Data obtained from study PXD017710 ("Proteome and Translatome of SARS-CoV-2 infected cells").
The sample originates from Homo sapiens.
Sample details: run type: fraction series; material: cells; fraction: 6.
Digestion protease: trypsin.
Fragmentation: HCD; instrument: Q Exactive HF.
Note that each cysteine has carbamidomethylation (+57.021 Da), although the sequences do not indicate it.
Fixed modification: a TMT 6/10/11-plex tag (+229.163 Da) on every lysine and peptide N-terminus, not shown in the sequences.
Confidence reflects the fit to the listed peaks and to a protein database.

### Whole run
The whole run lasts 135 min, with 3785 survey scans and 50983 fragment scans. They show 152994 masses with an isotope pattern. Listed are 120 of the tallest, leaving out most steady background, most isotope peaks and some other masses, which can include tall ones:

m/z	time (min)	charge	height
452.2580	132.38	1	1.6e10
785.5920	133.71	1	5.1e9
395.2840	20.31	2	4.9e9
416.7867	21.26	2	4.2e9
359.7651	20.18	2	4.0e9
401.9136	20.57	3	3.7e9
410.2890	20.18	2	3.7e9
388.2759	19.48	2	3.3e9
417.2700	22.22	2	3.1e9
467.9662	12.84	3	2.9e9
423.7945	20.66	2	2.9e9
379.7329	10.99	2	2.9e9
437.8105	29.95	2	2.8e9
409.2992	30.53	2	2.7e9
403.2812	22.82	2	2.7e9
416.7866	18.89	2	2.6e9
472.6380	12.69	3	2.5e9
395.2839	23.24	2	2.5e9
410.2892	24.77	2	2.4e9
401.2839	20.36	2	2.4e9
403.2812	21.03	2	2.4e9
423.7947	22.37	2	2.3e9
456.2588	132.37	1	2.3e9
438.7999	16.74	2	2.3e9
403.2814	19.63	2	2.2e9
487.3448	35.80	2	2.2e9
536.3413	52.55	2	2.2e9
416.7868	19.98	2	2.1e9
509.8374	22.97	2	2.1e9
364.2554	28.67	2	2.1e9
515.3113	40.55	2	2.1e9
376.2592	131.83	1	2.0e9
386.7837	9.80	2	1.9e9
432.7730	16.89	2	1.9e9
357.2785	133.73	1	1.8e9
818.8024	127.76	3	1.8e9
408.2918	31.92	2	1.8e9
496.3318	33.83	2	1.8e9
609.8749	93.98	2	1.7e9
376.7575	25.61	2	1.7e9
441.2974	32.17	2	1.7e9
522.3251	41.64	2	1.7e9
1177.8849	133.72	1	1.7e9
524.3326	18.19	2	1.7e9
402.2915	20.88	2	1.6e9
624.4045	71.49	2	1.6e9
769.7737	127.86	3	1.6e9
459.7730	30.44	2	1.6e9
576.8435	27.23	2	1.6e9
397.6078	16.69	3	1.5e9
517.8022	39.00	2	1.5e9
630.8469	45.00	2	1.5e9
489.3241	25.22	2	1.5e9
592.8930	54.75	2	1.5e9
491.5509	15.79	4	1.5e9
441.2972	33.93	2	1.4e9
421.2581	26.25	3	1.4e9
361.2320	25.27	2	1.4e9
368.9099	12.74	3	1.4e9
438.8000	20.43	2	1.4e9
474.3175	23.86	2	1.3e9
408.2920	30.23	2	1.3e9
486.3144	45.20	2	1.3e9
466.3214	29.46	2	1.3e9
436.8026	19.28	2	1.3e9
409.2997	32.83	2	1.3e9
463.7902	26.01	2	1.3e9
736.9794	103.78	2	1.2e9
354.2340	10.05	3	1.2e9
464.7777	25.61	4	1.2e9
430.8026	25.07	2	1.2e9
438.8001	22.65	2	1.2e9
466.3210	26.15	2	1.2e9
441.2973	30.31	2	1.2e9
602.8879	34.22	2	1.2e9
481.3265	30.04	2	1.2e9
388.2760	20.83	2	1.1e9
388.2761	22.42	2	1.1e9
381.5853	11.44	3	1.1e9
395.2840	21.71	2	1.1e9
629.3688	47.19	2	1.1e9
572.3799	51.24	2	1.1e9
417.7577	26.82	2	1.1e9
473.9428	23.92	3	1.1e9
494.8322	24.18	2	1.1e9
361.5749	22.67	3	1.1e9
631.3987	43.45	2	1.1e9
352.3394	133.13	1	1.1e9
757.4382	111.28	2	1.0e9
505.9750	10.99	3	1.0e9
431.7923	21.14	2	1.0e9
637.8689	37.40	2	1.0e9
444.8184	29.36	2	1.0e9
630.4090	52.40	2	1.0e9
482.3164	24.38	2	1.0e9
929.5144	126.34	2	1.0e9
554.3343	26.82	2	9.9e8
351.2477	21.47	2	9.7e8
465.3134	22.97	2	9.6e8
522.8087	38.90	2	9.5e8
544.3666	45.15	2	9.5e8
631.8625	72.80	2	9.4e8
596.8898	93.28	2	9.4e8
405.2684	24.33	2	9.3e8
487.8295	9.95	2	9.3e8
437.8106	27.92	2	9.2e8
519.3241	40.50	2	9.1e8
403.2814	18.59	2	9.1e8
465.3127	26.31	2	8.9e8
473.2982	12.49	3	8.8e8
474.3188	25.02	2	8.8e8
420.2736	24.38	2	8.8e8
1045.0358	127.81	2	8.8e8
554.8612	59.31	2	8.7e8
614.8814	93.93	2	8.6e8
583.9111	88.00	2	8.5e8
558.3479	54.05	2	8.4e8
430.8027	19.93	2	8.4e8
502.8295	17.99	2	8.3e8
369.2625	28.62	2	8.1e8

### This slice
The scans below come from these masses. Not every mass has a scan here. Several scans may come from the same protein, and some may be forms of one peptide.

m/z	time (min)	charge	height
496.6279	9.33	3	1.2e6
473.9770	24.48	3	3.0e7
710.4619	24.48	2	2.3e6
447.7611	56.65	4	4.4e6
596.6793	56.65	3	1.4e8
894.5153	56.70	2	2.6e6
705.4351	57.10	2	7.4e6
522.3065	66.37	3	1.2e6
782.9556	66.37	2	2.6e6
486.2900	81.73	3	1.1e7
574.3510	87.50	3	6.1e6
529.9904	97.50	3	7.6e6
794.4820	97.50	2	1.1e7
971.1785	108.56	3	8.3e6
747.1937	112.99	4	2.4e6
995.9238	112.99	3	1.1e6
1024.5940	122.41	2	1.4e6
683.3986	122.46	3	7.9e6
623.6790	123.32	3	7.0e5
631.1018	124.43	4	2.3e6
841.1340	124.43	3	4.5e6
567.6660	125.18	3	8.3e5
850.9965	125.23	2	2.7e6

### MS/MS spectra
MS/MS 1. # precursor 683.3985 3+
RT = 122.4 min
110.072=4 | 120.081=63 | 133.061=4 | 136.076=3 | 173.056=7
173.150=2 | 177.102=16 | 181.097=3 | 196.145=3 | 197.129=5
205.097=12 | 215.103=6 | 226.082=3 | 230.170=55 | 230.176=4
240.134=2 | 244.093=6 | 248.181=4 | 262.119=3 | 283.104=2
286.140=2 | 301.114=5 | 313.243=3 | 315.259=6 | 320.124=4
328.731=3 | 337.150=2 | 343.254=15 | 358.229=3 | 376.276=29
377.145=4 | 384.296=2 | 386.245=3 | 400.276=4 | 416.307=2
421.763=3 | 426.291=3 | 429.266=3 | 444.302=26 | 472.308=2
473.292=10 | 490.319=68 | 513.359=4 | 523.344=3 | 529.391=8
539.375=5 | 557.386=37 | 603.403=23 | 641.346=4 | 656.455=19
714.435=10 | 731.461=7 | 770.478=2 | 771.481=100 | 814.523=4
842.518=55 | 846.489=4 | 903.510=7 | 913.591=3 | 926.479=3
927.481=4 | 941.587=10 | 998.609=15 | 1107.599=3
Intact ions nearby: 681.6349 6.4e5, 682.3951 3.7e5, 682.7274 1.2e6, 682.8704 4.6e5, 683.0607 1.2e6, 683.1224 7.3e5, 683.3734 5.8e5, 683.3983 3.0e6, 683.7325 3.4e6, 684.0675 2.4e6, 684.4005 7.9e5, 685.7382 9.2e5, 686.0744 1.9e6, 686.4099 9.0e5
Candidate sequences:
- LTIVDAVGFGDQINK	99%
Source protein: Septin-8 (SEPTIN8, Q92599)
Fragment matches:
376.276: y1
490.319: y2
603.403: y3
731.461: y4
846.489: y5
903.510: y6
1107.599: y8
343.254: b1
444.302: b2
557.386: b3
656.455: b4
771.481: b5
842.518: b6
941.587: b7
998.609: b8
472.308: y2-H2O
473.292: y2-NH3
714.435: y4-NH3
426.291: b2-H2O
539.375: b3-H2O
315.259: a1
416.307: a2
529.391: a3
814.523: a6
913.591: a7
173.056: internal GD
177.102: internal GF-CO
205.097: internal GF
215.103: internal VD
244.093: internal DQ
262.119: internal GFG
286.140: internal VDA
301.114: internal GDQ
320.124: internal FGD
377.145: internal GFGD
120.081: immonium F
230.170: whole tag

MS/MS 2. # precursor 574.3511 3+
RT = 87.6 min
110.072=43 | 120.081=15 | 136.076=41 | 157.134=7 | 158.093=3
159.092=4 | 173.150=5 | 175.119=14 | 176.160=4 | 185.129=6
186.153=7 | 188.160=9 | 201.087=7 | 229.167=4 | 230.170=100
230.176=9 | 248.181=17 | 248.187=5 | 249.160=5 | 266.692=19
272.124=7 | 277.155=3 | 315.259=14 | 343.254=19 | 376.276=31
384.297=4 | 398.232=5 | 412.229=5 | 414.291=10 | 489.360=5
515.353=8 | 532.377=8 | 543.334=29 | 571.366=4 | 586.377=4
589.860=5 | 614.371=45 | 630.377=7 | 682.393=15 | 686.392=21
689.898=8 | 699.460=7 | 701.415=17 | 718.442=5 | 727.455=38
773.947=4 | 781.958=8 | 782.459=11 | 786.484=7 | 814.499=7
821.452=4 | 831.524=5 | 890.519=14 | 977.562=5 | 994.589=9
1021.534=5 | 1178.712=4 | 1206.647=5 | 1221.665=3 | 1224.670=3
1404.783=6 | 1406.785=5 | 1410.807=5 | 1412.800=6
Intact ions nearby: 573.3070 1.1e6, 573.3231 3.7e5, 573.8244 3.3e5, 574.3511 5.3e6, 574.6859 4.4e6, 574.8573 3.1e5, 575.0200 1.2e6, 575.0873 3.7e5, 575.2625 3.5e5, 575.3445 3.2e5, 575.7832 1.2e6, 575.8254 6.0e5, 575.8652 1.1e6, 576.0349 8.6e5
Candidate sequences:
- LAEALYIADRK	99%
Source protein: SNW domain-containing protein 1 (SNW1, Q13573)
Fragment matches:
376.276: y1
532.377: y2
266.692: y2++
718.442: y4
831.524: y5
994.589: y6
1178.712: y8
589.860: y8++
689.898: y10++
343.254: b1
414.291: b2
543.334: b3
614.371: b4
727.455: b5
890.519: b6
515.353: y2-NH3
630.377: y3-NH3
701.415: y4-NH3
814.499: y5-NH3
977.562: y6-NH3
315.259: a1
586.377: a4
699.460: a5
157.134: internal AL-CO
185.129: internal AL
201.087: internal AE
249.160: internal LY-CO
272.124: internal AEA
277.155: internal LY
136.076: immonium Y
230.170: whole tag

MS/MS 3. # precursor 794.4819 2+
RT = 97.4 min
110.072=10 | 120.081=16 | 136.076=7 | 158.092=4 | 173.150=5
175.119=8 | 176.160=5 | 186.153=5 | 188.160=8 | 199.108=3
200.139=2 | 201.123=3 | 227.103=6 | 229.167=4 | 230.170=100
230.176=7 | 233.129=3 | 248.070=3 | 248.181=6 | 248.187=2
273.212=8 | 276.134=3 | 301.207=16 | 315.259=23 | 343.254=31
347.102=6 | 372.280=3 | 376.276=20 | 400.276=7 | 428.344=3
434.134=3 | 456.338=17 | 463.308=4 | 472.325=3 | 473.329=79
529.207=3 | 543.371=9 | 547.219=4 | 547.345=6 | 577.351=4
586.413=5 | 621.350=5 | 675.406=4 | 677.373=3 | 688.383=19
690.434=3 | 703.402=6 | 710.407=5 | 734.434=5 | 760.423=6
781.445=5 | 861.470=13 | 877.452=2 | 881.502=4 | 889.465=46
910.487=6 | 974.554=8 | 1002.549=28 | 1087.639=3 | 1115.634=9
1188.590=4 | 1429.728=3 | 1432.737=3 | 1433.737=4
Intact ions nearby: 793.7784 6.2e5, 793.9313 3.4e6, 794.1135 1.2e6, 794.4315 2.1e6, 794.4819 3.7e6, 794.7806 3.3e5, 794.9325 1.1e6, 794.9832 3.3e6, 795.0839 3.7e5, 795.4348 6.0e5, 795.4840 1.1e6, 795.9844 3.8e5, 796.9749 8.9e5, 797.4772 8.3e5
Candidate sequences:
- ILSCGELIPK	99%
Source protein: Peptidyl-prolyl cis-trans isomerase G (PPIG, Q13427)
Fragment matches:
376.276: y1
473.329: y2
586.413: y3
343.254: b1
456.338: b2
543.371: b3
703.402: b4
760.423: b5
889.465: b6
1002.549: b7
1115.634: b8
315.259: a1
428.344: a2
675.406: a4
861.470: a6
974.554: a7
1087.639: a8
201.123: internal LS
248.070: internal SC
347.102: internal CGE
434.134: internal SCGE
230.170: whole tag
Probably mixed in: AVFYAEFQNIR, charge 2, m/z 793.93; its peaks: y1 175.119, b2 400.276, b3 547.345, y5 677.373, b4 710.407, b5 781.445, y7 877.452, b6 910.487

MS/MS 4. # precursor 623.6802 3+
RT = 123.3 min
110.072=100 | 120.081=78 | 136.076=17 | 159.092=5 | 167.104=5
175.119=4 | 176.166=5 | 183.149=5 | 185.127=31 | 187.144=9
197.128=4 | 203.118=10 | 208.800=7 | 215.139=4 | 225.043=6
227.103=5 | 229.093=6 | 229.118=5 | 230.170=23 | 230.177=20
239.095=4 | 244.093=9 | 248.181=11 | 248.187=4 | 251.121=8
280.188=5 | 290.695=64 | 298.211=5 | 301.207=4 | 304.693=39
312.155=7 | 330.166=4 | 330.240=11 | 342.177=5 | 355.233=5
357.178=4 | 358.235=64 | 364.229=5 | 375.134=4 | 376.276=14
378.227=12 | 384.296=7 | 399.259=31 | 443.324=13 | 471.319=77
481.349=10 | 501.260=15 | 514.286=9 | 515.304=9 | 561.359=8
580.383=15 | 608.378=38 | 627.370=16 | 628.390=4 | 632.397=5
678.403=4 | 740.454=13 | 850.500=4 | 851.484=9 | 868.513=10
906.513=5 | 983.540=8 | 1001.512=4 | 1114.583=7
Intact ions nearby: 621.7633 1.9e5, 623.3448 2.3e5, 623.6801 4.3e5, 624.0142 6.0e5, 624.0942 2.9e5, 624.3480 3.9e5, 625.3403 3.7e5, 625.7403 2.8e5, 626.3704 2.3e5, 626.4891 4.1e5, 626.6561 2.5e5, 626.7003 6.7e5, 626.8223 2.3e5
Candidate sequences: none found

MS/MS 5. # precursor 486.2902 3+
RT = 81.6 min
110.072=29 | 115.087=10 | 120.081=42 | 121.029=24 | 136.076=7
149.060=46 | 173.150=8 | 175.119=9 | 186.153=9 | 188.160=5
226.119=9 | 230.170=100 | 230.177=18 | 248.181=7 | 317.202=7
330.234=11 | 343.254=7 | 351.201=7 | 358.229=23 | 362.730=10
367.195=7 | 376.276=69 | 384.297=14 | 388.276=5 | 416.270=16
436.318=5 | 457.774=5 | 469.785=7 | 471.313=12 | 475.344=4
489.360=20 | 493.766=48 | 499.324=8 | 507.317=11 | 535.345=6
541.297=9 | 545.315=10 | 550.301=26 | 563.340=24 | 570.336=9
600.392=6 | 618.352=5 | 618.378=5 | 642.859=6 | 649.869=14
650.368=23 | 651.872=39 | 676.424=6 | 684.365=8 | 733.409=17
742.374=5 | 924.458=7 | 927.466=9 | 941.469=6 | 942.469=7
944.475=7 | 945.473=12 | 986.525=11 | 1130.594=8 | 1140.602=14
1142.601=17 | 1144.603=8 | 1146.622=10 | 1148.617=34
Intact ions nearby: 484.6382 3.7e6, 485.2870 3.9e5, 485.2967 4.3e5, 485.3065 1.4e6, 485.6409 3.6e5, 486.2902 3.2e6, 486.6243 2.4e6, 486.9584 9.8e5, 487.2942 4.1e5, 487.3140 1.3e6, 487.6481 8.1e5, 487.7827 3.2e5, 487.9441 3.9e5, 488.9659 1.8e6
Candidate sequences: no confident match

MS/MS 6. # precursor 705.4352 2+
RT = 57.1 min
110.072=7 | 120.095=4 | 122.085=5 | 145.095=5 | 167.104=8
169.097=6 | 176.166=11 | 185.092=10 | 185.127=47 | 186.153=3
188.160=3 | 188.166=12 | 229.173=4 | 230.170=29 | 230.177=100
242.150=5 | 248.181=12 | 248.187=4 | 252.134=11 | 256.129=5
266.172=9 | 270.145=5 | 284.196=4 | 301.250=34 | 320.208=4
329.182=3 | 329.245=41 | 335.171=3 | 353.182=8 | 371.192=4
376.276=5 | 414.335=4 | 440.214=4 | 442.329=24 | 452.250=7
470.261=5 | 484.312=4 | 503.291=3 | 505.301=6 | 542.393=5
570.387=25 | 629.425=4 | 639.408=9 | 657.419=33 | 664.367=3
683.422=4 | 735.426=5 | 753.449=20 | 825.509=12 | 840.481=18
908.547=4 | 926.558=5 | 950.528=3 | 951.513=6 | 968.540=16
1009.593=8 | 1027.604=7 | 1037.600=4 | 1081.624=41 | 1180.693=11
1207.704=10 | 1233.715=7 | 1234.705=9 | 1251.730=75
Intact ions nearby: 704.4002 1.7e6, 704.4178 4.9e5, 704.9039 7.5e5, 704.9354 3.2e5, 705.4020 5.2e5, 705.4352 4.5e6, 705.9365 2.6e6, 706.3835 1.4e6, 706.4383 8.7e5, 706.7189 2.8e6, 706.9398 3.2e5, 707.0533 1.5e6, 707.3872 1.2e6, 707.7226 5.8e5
Candidate sequences: no peptide assigned

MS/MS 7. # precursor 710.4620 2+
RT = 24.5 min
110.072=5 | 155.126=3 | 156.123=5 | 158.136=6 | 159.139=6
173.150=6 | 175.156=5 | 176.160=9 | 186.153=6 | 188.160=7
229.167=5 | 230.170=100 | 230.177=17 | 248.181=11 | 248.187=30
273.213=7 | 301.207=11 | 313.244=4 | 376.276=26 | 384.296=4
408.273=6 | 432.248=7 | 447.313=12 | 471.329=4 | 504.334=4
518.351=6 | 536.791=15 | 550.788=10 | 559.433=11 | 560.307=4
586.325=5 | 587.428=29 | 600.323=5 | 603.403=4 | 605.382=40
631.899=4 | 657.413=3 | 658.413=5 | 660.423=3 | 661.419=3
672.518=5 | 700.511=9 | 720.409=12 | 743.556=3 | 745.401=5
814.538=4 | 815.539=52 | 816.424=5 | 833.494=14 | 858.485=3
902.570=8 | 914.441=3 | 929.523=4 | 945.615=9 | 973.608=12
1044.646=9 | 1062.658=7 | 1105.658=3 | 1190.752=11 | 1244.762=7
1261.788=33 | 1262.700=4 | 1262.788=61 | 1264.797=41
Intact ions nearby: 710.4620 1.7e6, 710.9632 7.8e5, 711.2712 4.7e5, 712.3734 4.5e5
Candidate sequences:
- KLDSAAK	99%
Source protein: Dynactin subunit 1 (DCTN1, Q14203)
Fragment matches:
376.276: y1
447.313: y2
518.351: y3
605.382: y4
720.409: y5
833.494: y6
587.428: b1
700.511: b2
815.539: b3
902.570: b4
973.608: b5
1044.646: b6
559.433: a1
672.518: a2
945.615: a5
230.170: whole tag

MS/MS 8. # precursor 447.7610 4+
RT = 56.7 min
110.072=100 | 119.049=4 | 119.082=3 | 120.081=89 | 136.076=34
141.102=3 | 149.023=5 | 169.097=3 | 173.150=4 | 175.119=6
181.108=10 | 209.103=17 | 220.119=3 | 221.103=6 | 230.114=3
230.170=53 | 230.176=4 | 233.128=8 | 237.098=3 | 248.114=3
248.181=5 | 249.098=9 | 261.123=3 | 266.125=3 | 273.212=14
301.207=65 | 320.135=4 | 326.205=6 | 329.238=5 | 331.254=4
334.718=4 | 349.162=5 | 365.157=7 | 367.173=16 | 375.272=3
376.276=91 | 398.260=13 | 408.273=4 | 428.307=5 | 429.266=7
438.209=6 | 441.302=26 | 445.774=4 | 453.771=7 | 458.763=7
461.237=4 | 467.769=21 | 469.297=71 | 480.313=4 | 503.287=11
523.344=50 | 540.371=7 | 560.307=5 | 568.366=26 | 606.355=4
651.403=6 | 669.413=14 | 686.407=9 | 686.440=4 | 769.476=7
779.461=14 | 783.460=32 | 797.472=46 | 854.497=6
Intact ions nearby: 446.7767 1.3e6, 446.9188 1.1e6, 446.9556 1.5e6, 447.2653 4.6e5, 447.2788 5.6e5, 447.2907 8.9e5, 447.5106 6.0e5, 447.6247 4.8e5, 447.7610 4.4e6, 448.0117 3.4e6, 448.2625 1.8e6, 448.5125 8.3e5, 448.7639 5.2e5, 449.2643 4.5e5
Candidate sequences:
- APAVTQHAPYFK	99%
Source protein: Thioredoxin-dependent peroxide reductase, mitochondrial (PRDX3, P30048)
Fragment matches:
376.276: y1
523.344: y2
686.407: y3
783.460: y4
854.497: y5
560.307: y7++
301.207: b1
398.260: b2
469.297: b3
568.366: b4
669.413: b5
797.472: b6
467.769: b7++
503.287: b8++
651.403: b5-H2O
779.461: b6-H2O
458.763: b7-H2O++
273.212: a1
441.302: a3
540.371: a4
769.476: a6
141.102: internal PA-CO
169.097: internal PA
181.108: internal HA-CO
209.103: internal HA
230.114: internal TQ
233.128: internal PY-CO
261.123: internal PY
266.125: internal QH
349.162: internal TQH-H2O
367.173: internal TQH
438.209: internal TQHA
110.072: immonium H
120.081: immonium F
136.076: immonium Y
230.170: whole tag

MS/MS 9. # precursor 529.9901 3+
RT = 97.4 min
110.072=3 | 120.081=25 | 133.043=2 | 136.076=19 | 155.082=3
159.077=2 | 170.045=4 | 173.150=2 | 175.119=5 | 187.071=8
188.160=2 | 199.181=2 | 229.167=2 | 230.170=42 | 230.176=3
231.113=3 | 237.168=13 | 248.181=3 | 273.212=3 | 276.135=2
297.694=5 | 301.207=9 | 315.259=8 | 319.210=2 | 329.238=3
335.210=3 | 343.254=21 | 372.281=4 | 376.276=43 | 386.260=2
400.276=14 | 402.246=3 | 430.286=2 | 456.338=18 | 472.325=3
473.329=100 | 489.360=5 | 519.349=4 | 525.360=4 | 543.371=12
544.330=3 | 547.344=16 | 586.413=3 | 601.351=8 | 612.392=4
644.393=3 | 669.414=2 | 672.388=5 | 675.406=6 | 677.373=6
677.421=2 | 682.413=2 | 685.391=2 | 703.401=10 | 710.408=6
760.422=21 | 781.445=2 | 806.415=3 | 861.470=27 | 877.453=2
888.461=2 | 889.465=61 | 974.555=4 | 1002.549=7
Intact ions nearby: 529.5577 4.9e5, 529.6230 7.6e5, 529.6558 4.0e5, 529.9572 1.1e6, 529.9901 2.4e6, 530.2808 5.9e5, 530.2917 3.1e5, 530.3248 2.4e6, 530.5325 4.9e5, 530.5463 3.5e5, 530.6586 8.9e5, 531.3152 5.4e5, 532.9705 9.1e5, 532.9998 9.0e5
The same neutral mass as scan 3, in a different charge state and at about the same time. The peaks in common include scan 3's b3, b4, b5, b6, b7, y1, y2 and y3.
Candidate sequences:
- ILSCGELIPK	99%
Source protein: Peptidyl-prolyl cis-trans isomerase G (PPIG, Q13427)
Fragment matches:
376.276: y1
473.329: y2
237.168: y2++
586.413: y3
343.254: b1
456.338: b2
543.371: b3
703.401: b4
760.422: b5
889.465: b6
1002.549: b7
525.360: b3-H2O
685.391: b4-H2O
315.259: a1
675.406: a4
861.470: a6
974.555: a7
159.077: internal GE-CO
187.071: internal GE
133.043: immonium C(cam)
230.170: whole tag

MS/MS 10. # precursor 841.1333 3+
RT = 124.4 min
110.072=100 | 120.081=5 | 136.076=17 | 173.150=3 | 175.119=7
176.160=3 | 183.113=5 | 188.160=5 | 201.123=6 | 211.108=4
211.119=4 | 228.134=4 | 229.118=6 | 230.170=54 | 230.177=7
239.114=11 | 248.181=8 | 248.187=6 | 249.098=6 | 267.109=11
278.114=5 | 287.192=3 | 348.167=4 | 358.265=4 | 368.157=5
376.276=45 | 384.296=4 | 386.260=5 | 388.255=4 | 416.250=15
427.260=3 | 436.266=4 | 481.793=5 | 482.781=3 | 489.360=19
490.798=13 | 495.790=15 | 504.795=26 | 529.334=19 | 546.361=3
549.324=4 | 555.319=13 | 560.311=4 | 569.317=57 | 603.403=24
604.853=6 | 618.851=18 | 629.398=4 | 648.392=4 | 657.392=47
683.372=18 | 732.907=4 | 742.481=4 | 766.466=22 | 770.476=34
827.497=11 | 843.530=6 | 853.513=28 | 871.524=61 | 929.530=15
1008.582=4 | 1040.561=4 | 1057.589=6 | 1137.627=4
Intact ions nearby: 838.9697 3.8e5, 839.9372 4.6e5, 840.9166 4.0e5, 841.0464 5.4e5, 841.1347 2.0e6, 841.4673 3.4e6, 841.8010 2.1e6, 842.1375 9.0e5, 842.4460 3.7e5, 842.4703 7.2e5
Candidate sequences:
- WLQLTHEVEVQYYNIK	99%
Source protein: Stromal interaction molecule 1 (STIM1, Q13586) (or a close relative)
Fragment matches:
376.276: y1
489.360: y2
603.403: y3
766.466: y4
929.530: y5
1057.589: y6
416.250: b1
529.334: b2
657.392: b3
770.476: b4
871.524: b5
1008.582: b6
504.795: b6++
1137.627: b7
569.317: b7++
618.851: b8++
683.372: b9++
732.907: b10++
358.265: y1-H2O
1040.561: y6-NH3
853.513: b5-H2O
495.790: b6-H2O++
560.311: b7-H2O++
388.255: a1
629.398: a3
742.481: a4
843.530: a5
201.123: internal EV-CO
211.108: internal EV-H2O
211.119: internal TH-CO
228.134: internal VQ
229.118: internal EV
239.114: internal TH
249.098: internal HE-H2O
267.109: internal HE
278.114: internal YN
368.157: internal THE
110.072: immonium H
136.076: immonium Y
230.170: whole tag

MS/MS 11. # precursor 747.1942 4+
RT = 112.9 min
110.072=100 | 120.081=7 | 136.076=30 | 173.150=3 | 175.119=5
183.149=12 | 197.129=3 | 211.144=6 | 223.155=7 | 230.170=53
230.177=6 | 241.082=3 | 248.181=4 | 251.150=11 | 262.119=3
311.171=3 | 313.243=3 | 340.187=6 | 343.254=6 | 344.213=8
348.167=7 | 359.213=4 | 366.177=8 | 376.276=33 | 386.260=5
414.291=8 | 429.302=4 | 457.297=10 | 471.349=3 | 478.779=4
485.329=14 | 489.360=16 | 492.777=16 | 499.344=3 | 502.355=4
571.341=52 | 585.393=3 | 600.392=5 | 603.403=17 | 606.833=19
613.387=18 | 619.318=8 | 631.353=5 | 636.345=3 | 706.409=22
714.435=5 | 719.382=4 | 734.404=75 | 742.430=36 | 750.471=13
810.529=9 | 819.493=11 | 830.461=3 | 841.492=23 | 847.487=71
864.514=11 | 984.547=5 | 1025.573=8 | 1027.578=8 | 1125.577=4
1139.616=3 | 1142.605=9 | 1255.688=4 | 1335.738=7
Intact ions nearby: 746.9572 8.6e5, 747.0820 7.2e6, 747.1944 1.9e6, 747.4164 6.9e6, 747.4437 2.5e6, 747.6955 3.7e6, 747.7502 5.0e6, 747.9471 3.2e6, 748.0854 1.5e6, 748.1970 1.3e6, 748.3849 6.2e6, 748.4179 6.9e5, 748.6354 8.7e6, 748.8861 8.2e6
Candidate sequences:
- IAAQEVPIEIKPVNPSPLSQLQR	99%
Source protein: Acyl-coenzyme A thioesterase 8 (ACOT8, O14734)
Fragment matches:
175.119: y1
631.353: y5
1025.573: y9
1139.616: y10
1335.738: y12
343.254: b1
414.291: b2
485.329: b3
613.387: b4
742.430: b5
841.492: b6
585.393: a4
714.435: a5
230.170: whole tag

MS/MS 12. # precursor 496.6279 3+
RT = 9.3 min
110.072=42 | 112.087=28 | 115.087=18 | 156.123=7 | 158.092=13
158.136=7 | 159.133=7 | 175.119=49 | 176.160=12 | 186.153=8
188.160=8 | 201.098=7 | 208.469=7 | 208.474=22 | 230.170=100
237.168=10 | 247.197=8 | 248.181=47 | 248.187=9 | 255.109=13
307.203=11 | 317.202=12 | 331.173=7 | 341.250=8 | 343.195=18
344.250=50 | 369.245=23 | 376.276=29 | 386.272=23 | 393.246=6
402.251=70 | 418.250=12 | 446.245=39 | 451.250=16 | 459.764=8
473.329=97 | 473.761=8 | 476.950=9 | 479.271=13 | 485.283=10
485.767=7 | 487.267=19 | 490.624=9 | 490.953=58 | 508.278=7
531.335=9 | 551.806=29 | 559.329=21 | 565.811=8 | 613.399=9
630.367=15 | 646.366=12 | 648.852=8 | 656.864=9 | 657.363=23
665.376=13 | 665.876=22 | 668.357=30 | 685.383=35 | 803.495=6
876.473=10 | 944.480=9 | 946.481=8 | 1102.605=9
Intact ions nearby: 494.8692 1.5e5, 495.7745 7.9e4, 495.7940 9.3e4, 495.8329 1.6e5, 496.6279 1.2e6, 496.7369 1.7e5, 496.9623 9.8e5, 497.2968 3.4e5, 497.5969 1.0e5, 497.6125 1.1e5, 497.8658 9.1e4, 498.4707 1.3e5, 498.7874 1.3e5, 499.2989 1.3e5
Candidate sequences:
- RPSDSSRPK	99%
Source protein: SNW domain-containing protein 1 (SNW1, Q13573)
Fragment matches:
376.276: y1
473.329: y2
237.168: y2++
803.495: y5
402.251: y5++
459.764: y6++
1102.605: y8
551.806: y8++
386.272: b1
685.383: b4
343.195: b4++
508.278: b7++
393.246: y5-H2O++
451.250: y6-NH3++
668.357: b4-NH3
490.624: prec-H2O+++
490.953: prec-NH3+++
331.173: internal SSR
112.087: immonium R-NH3
230.170: whole tag

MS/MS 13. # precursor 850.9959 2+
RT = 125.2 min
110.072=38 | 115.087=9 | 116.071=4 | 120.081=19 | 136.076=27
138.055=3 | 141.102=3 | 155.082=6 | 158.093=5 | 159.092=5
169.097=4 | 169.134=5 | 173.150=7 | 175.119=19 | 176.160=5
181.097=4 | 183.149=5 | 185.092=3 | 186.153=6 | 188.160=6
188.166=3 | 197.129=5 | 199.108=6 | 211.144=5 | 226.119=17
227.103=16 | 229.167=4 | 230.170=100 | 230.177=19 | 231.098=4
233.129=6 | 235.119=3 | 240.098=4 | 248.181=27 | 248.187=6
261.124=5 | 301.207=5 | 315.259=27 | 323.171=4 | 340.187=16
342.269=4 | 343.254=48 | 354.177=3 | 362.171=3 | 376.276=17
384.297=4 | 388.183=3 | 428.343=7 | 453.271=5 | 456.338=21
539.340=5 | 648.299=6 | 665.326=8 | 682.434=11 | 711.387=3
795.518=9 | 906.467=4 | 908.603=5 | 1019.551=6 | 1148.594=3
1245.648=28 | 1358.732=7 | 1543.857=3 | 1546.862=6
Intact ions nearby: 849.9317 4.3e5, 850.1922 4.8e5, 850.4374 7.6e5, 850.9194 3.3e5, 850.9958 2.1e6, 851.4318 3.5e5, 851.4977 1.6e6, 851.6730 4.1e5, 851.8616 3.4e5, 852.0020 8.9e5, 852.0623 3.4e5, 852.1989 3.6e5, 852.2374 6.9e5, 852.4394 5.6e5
Candidate sequences:
- LLPELLQPYTER	99%
Source protein: Bifunctional coenzyme A synthase (COASY, Q13057)
Fragment matches:
175.119: y1
665.326: y5
906.467: y7
1019.551: y8
1148.594: y9
1245.648: y10
1358.732: y11
343.254: b1
456.338: b2
682.434: b4
795.518: b5
908.603: b6
158.093: y1-NH3
388.183: y3-NH3
648.299: y5-NH3
315.259: a1
428.343: a2
340.187: internal LPE
362.171: internal PYT
453.271: internal LPEL
136.076: immonium Y
230.170: whole tag

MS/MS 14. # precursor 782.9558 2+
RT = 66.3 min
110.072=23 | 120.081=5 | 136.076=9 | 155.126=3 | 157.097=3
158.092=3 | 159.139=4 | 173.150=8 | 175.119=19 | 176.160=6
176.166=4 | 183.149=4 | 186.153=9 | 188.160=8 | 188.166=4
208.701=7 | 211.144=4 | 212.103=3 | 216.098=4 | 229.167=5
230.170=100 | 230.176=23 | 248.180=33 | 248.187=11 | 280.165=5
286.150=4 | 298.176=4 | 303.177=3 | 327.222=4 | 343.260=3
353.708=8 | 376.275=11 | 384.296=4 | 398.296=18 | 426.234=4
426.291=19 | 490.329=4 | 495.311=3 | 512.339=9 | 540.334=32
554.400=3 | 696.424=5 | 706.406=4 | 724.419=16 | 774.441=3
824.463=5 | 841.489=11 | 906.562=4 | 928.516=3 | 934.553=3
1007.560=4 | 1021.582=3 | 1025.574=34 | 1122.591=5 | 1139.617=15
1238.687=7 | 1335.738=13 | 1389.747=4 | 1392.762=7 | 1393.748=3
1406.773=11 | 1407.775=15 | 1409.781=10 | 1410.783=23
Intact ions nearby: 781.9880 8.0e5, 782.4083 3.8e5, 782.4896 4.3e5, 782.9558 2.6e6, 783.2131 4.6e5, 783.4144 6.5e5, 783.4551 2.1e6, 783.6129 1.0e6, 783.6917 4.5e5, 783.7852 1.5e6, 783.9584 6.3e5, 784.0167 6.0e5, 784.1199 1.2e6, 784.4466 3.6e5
Relative to scan 11, the neutral mass is about 1420.85 Da lighter. The peaks in common include that scan's y1, y9 and y10.
Candidate sequences:
- PVNPSPLSQLQR	99%
Source protein: Acyl-coenzyme A thioesterase 8 (ACOT8, O14734)
Fragment matches:
175.119: y1
303.177: y2
841.489: y7
928.516: y8
1025.574: y9
1139.617: y10
1238.687: y11
327.222: b1
426.291: b2
540.334: b3
724.419: b5
934.553: b7
1021.582: b8
158.092: y1-NH3
286.150: y2-NH3
824.463: y7-NH3
1007.560: y9-H2O
1122.591: y10-NH3
706.406: b5-H2O
398.296: a2
512.339: a3
696.424: a5
906.562: a7
774.441: prec-NH3++
280.165: internal SPL-H2O
298.176: internal SPL
426.234: internal PLSQ
230.170: whole tag

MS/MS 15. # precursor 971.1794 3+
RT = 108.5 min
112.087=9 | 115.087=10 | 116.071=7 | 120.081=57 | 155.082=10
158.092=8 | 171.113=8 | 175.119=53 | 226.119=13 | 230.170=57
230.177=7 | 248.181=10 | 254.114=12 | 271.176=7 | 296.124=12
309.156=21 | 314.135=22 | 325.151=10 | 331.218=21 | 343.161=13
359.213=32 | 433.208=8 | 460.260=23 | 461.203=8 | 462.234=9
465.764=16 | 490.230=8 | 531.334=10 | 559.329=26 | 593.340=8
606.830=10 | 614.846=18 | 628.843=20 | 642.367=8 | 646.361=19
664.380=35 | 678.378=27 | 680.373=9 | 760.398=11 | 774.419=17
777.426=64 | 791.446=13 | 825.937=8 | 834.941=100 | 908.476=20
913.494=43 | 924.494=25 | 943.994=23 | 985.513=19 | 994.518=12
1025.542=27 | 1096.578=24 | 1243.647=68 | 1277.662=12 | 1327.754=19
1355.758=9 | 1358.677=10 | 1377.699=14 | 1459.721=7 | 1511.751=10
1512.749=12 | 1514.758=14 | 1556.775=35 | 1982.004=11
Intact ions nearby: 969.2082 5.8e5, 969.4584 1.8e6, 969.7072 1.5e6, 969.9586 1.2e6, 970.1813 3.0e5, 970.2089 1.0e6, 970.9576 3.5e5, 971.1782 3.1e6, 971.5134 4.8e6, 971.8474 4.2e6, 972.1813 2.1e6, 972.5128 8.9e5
Candidate sequences:
- ETVSQRPGATVPTDFATFPSSAFLR	99%
Source protein: Dynactin subunit 1 (DCTN1, Q14203)
Fragment matches:
175.119: y1
593.340: y5
680.373: y6
777.426: y7
924.494: y8
1025.542: y9
1096.578: y10
1243.647: y11
1358.677: y12
1459.721: y13
1556.775: y14
1982.004: y19
359.213: b1
460.260: b2
559.329: b3
646.361: b4
774.419: b5
465.764: b6++
628.843: b10++
1355.758: b11
678.378: b11++
834.941: b14++
908.476: b15++
943.994: b16++
994.518: b17++
158.092: y1-NH3
271.176: y2-NH3
760.398: y7-NH3
913.494: b6-NH3
825.937: b14-H2O++
985.513: b17-H2O++
331.218: a1
531.334: a3
1327.754: a11
155.082: internal PG
226.119: internal PGA
296.124: internal PTD-H2O
314.135: internal PTD
343.161: internal PSSA
433.208: internal TFPS
461.203: internal PTDF
490.230: internal PSSAF
112.087: immonium R-NH3
120.081: immonium F
230.170: whole tag

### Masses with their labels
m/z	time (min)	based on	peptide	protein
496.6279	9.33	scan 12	RPSDSSRPK	SNW1
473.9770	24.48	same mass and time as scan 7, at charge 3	KLDSAAK	DCTN1
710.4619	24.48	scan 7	KLDSAAK	DCTN1
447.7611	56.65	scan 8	APAVTQHAPYFK	PRDX3
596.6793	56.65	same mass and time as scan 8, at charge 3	APAVTQHAPYFK	PRDX3
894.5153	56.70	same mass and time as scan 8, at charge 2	APAVTQHAPYFK	PRDX3
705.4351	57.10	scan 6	unknown	-
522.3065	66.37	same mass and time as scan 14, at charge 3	PVNPSPLSQLQR	ACOT8
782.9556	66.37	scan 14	PVNPSPLSQLQR	ACOT8
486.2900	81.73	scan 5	unknown	-
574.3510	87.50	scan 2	LAEALYIADRK	SNW1
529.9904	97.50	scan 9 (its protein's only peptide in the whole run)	ILSCGELIPK	PPIG (rests on one peptide)
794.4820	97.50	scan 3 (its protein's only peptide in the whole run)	ILSCGELIPK	PPIG (rests on one peptide)
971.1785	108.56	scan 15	ETVSQRPGATVPTDFATFPSSAFLR	DCTN1
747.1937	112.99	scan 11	IAAQEVPIEIKPVNPSPLSQLQR	ACOT8
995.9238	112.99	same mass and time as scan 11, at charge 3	IAAQEVPIEIKPVNPSPLSQLQR	ACOT8
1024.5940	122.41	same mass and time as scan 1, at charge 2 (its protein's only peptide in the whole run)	LTIVDAVGFGDQINK	SEPTIN8 (rests on one peptide)
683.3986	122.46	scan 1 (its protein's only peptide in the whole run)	LTIVDAVGFGDQINK	SEPTIN8 (rests on one peptide)
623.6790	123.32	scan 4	unknown	-
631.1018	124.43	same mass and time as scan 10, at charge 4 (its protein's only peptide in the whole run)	WLQLTHEVEVQYYNIK	STIM1 (or a close relative) (rests on one peptide)
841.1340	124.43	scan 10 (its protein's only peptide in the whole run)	WLQLTHEVEVQYYNIK	STIM1 (or a close relative) (rests on one peptide)
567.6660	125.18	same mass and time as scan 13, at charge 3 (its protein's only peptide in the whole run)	LLPELLQPYTER	COASY (rests on one peptide)
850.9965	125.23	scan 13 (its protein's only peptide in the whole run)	LLPELLQPYTER	COASY (rests on one peptide)

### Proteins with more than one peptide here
- Scans 2 and 12: 2 peptides of SNW domain-containing protein 1 (SNW1, Q13573). These scans cover residues 287-297 and 516-524 of its 536 residues.
- Scans 7 and 15: 2 peptides of Dynactin subunit 1 (DCTN1, Q14203). These scans cover residues 979-985 and 1209-1233 of its 1278 residues.
- Scans 11 and 14: 2 peptides of Acyl-coenzyme A thioesterase 8 (ACOT8, O14734). These scans cover residues 178-200 of its 319 residues.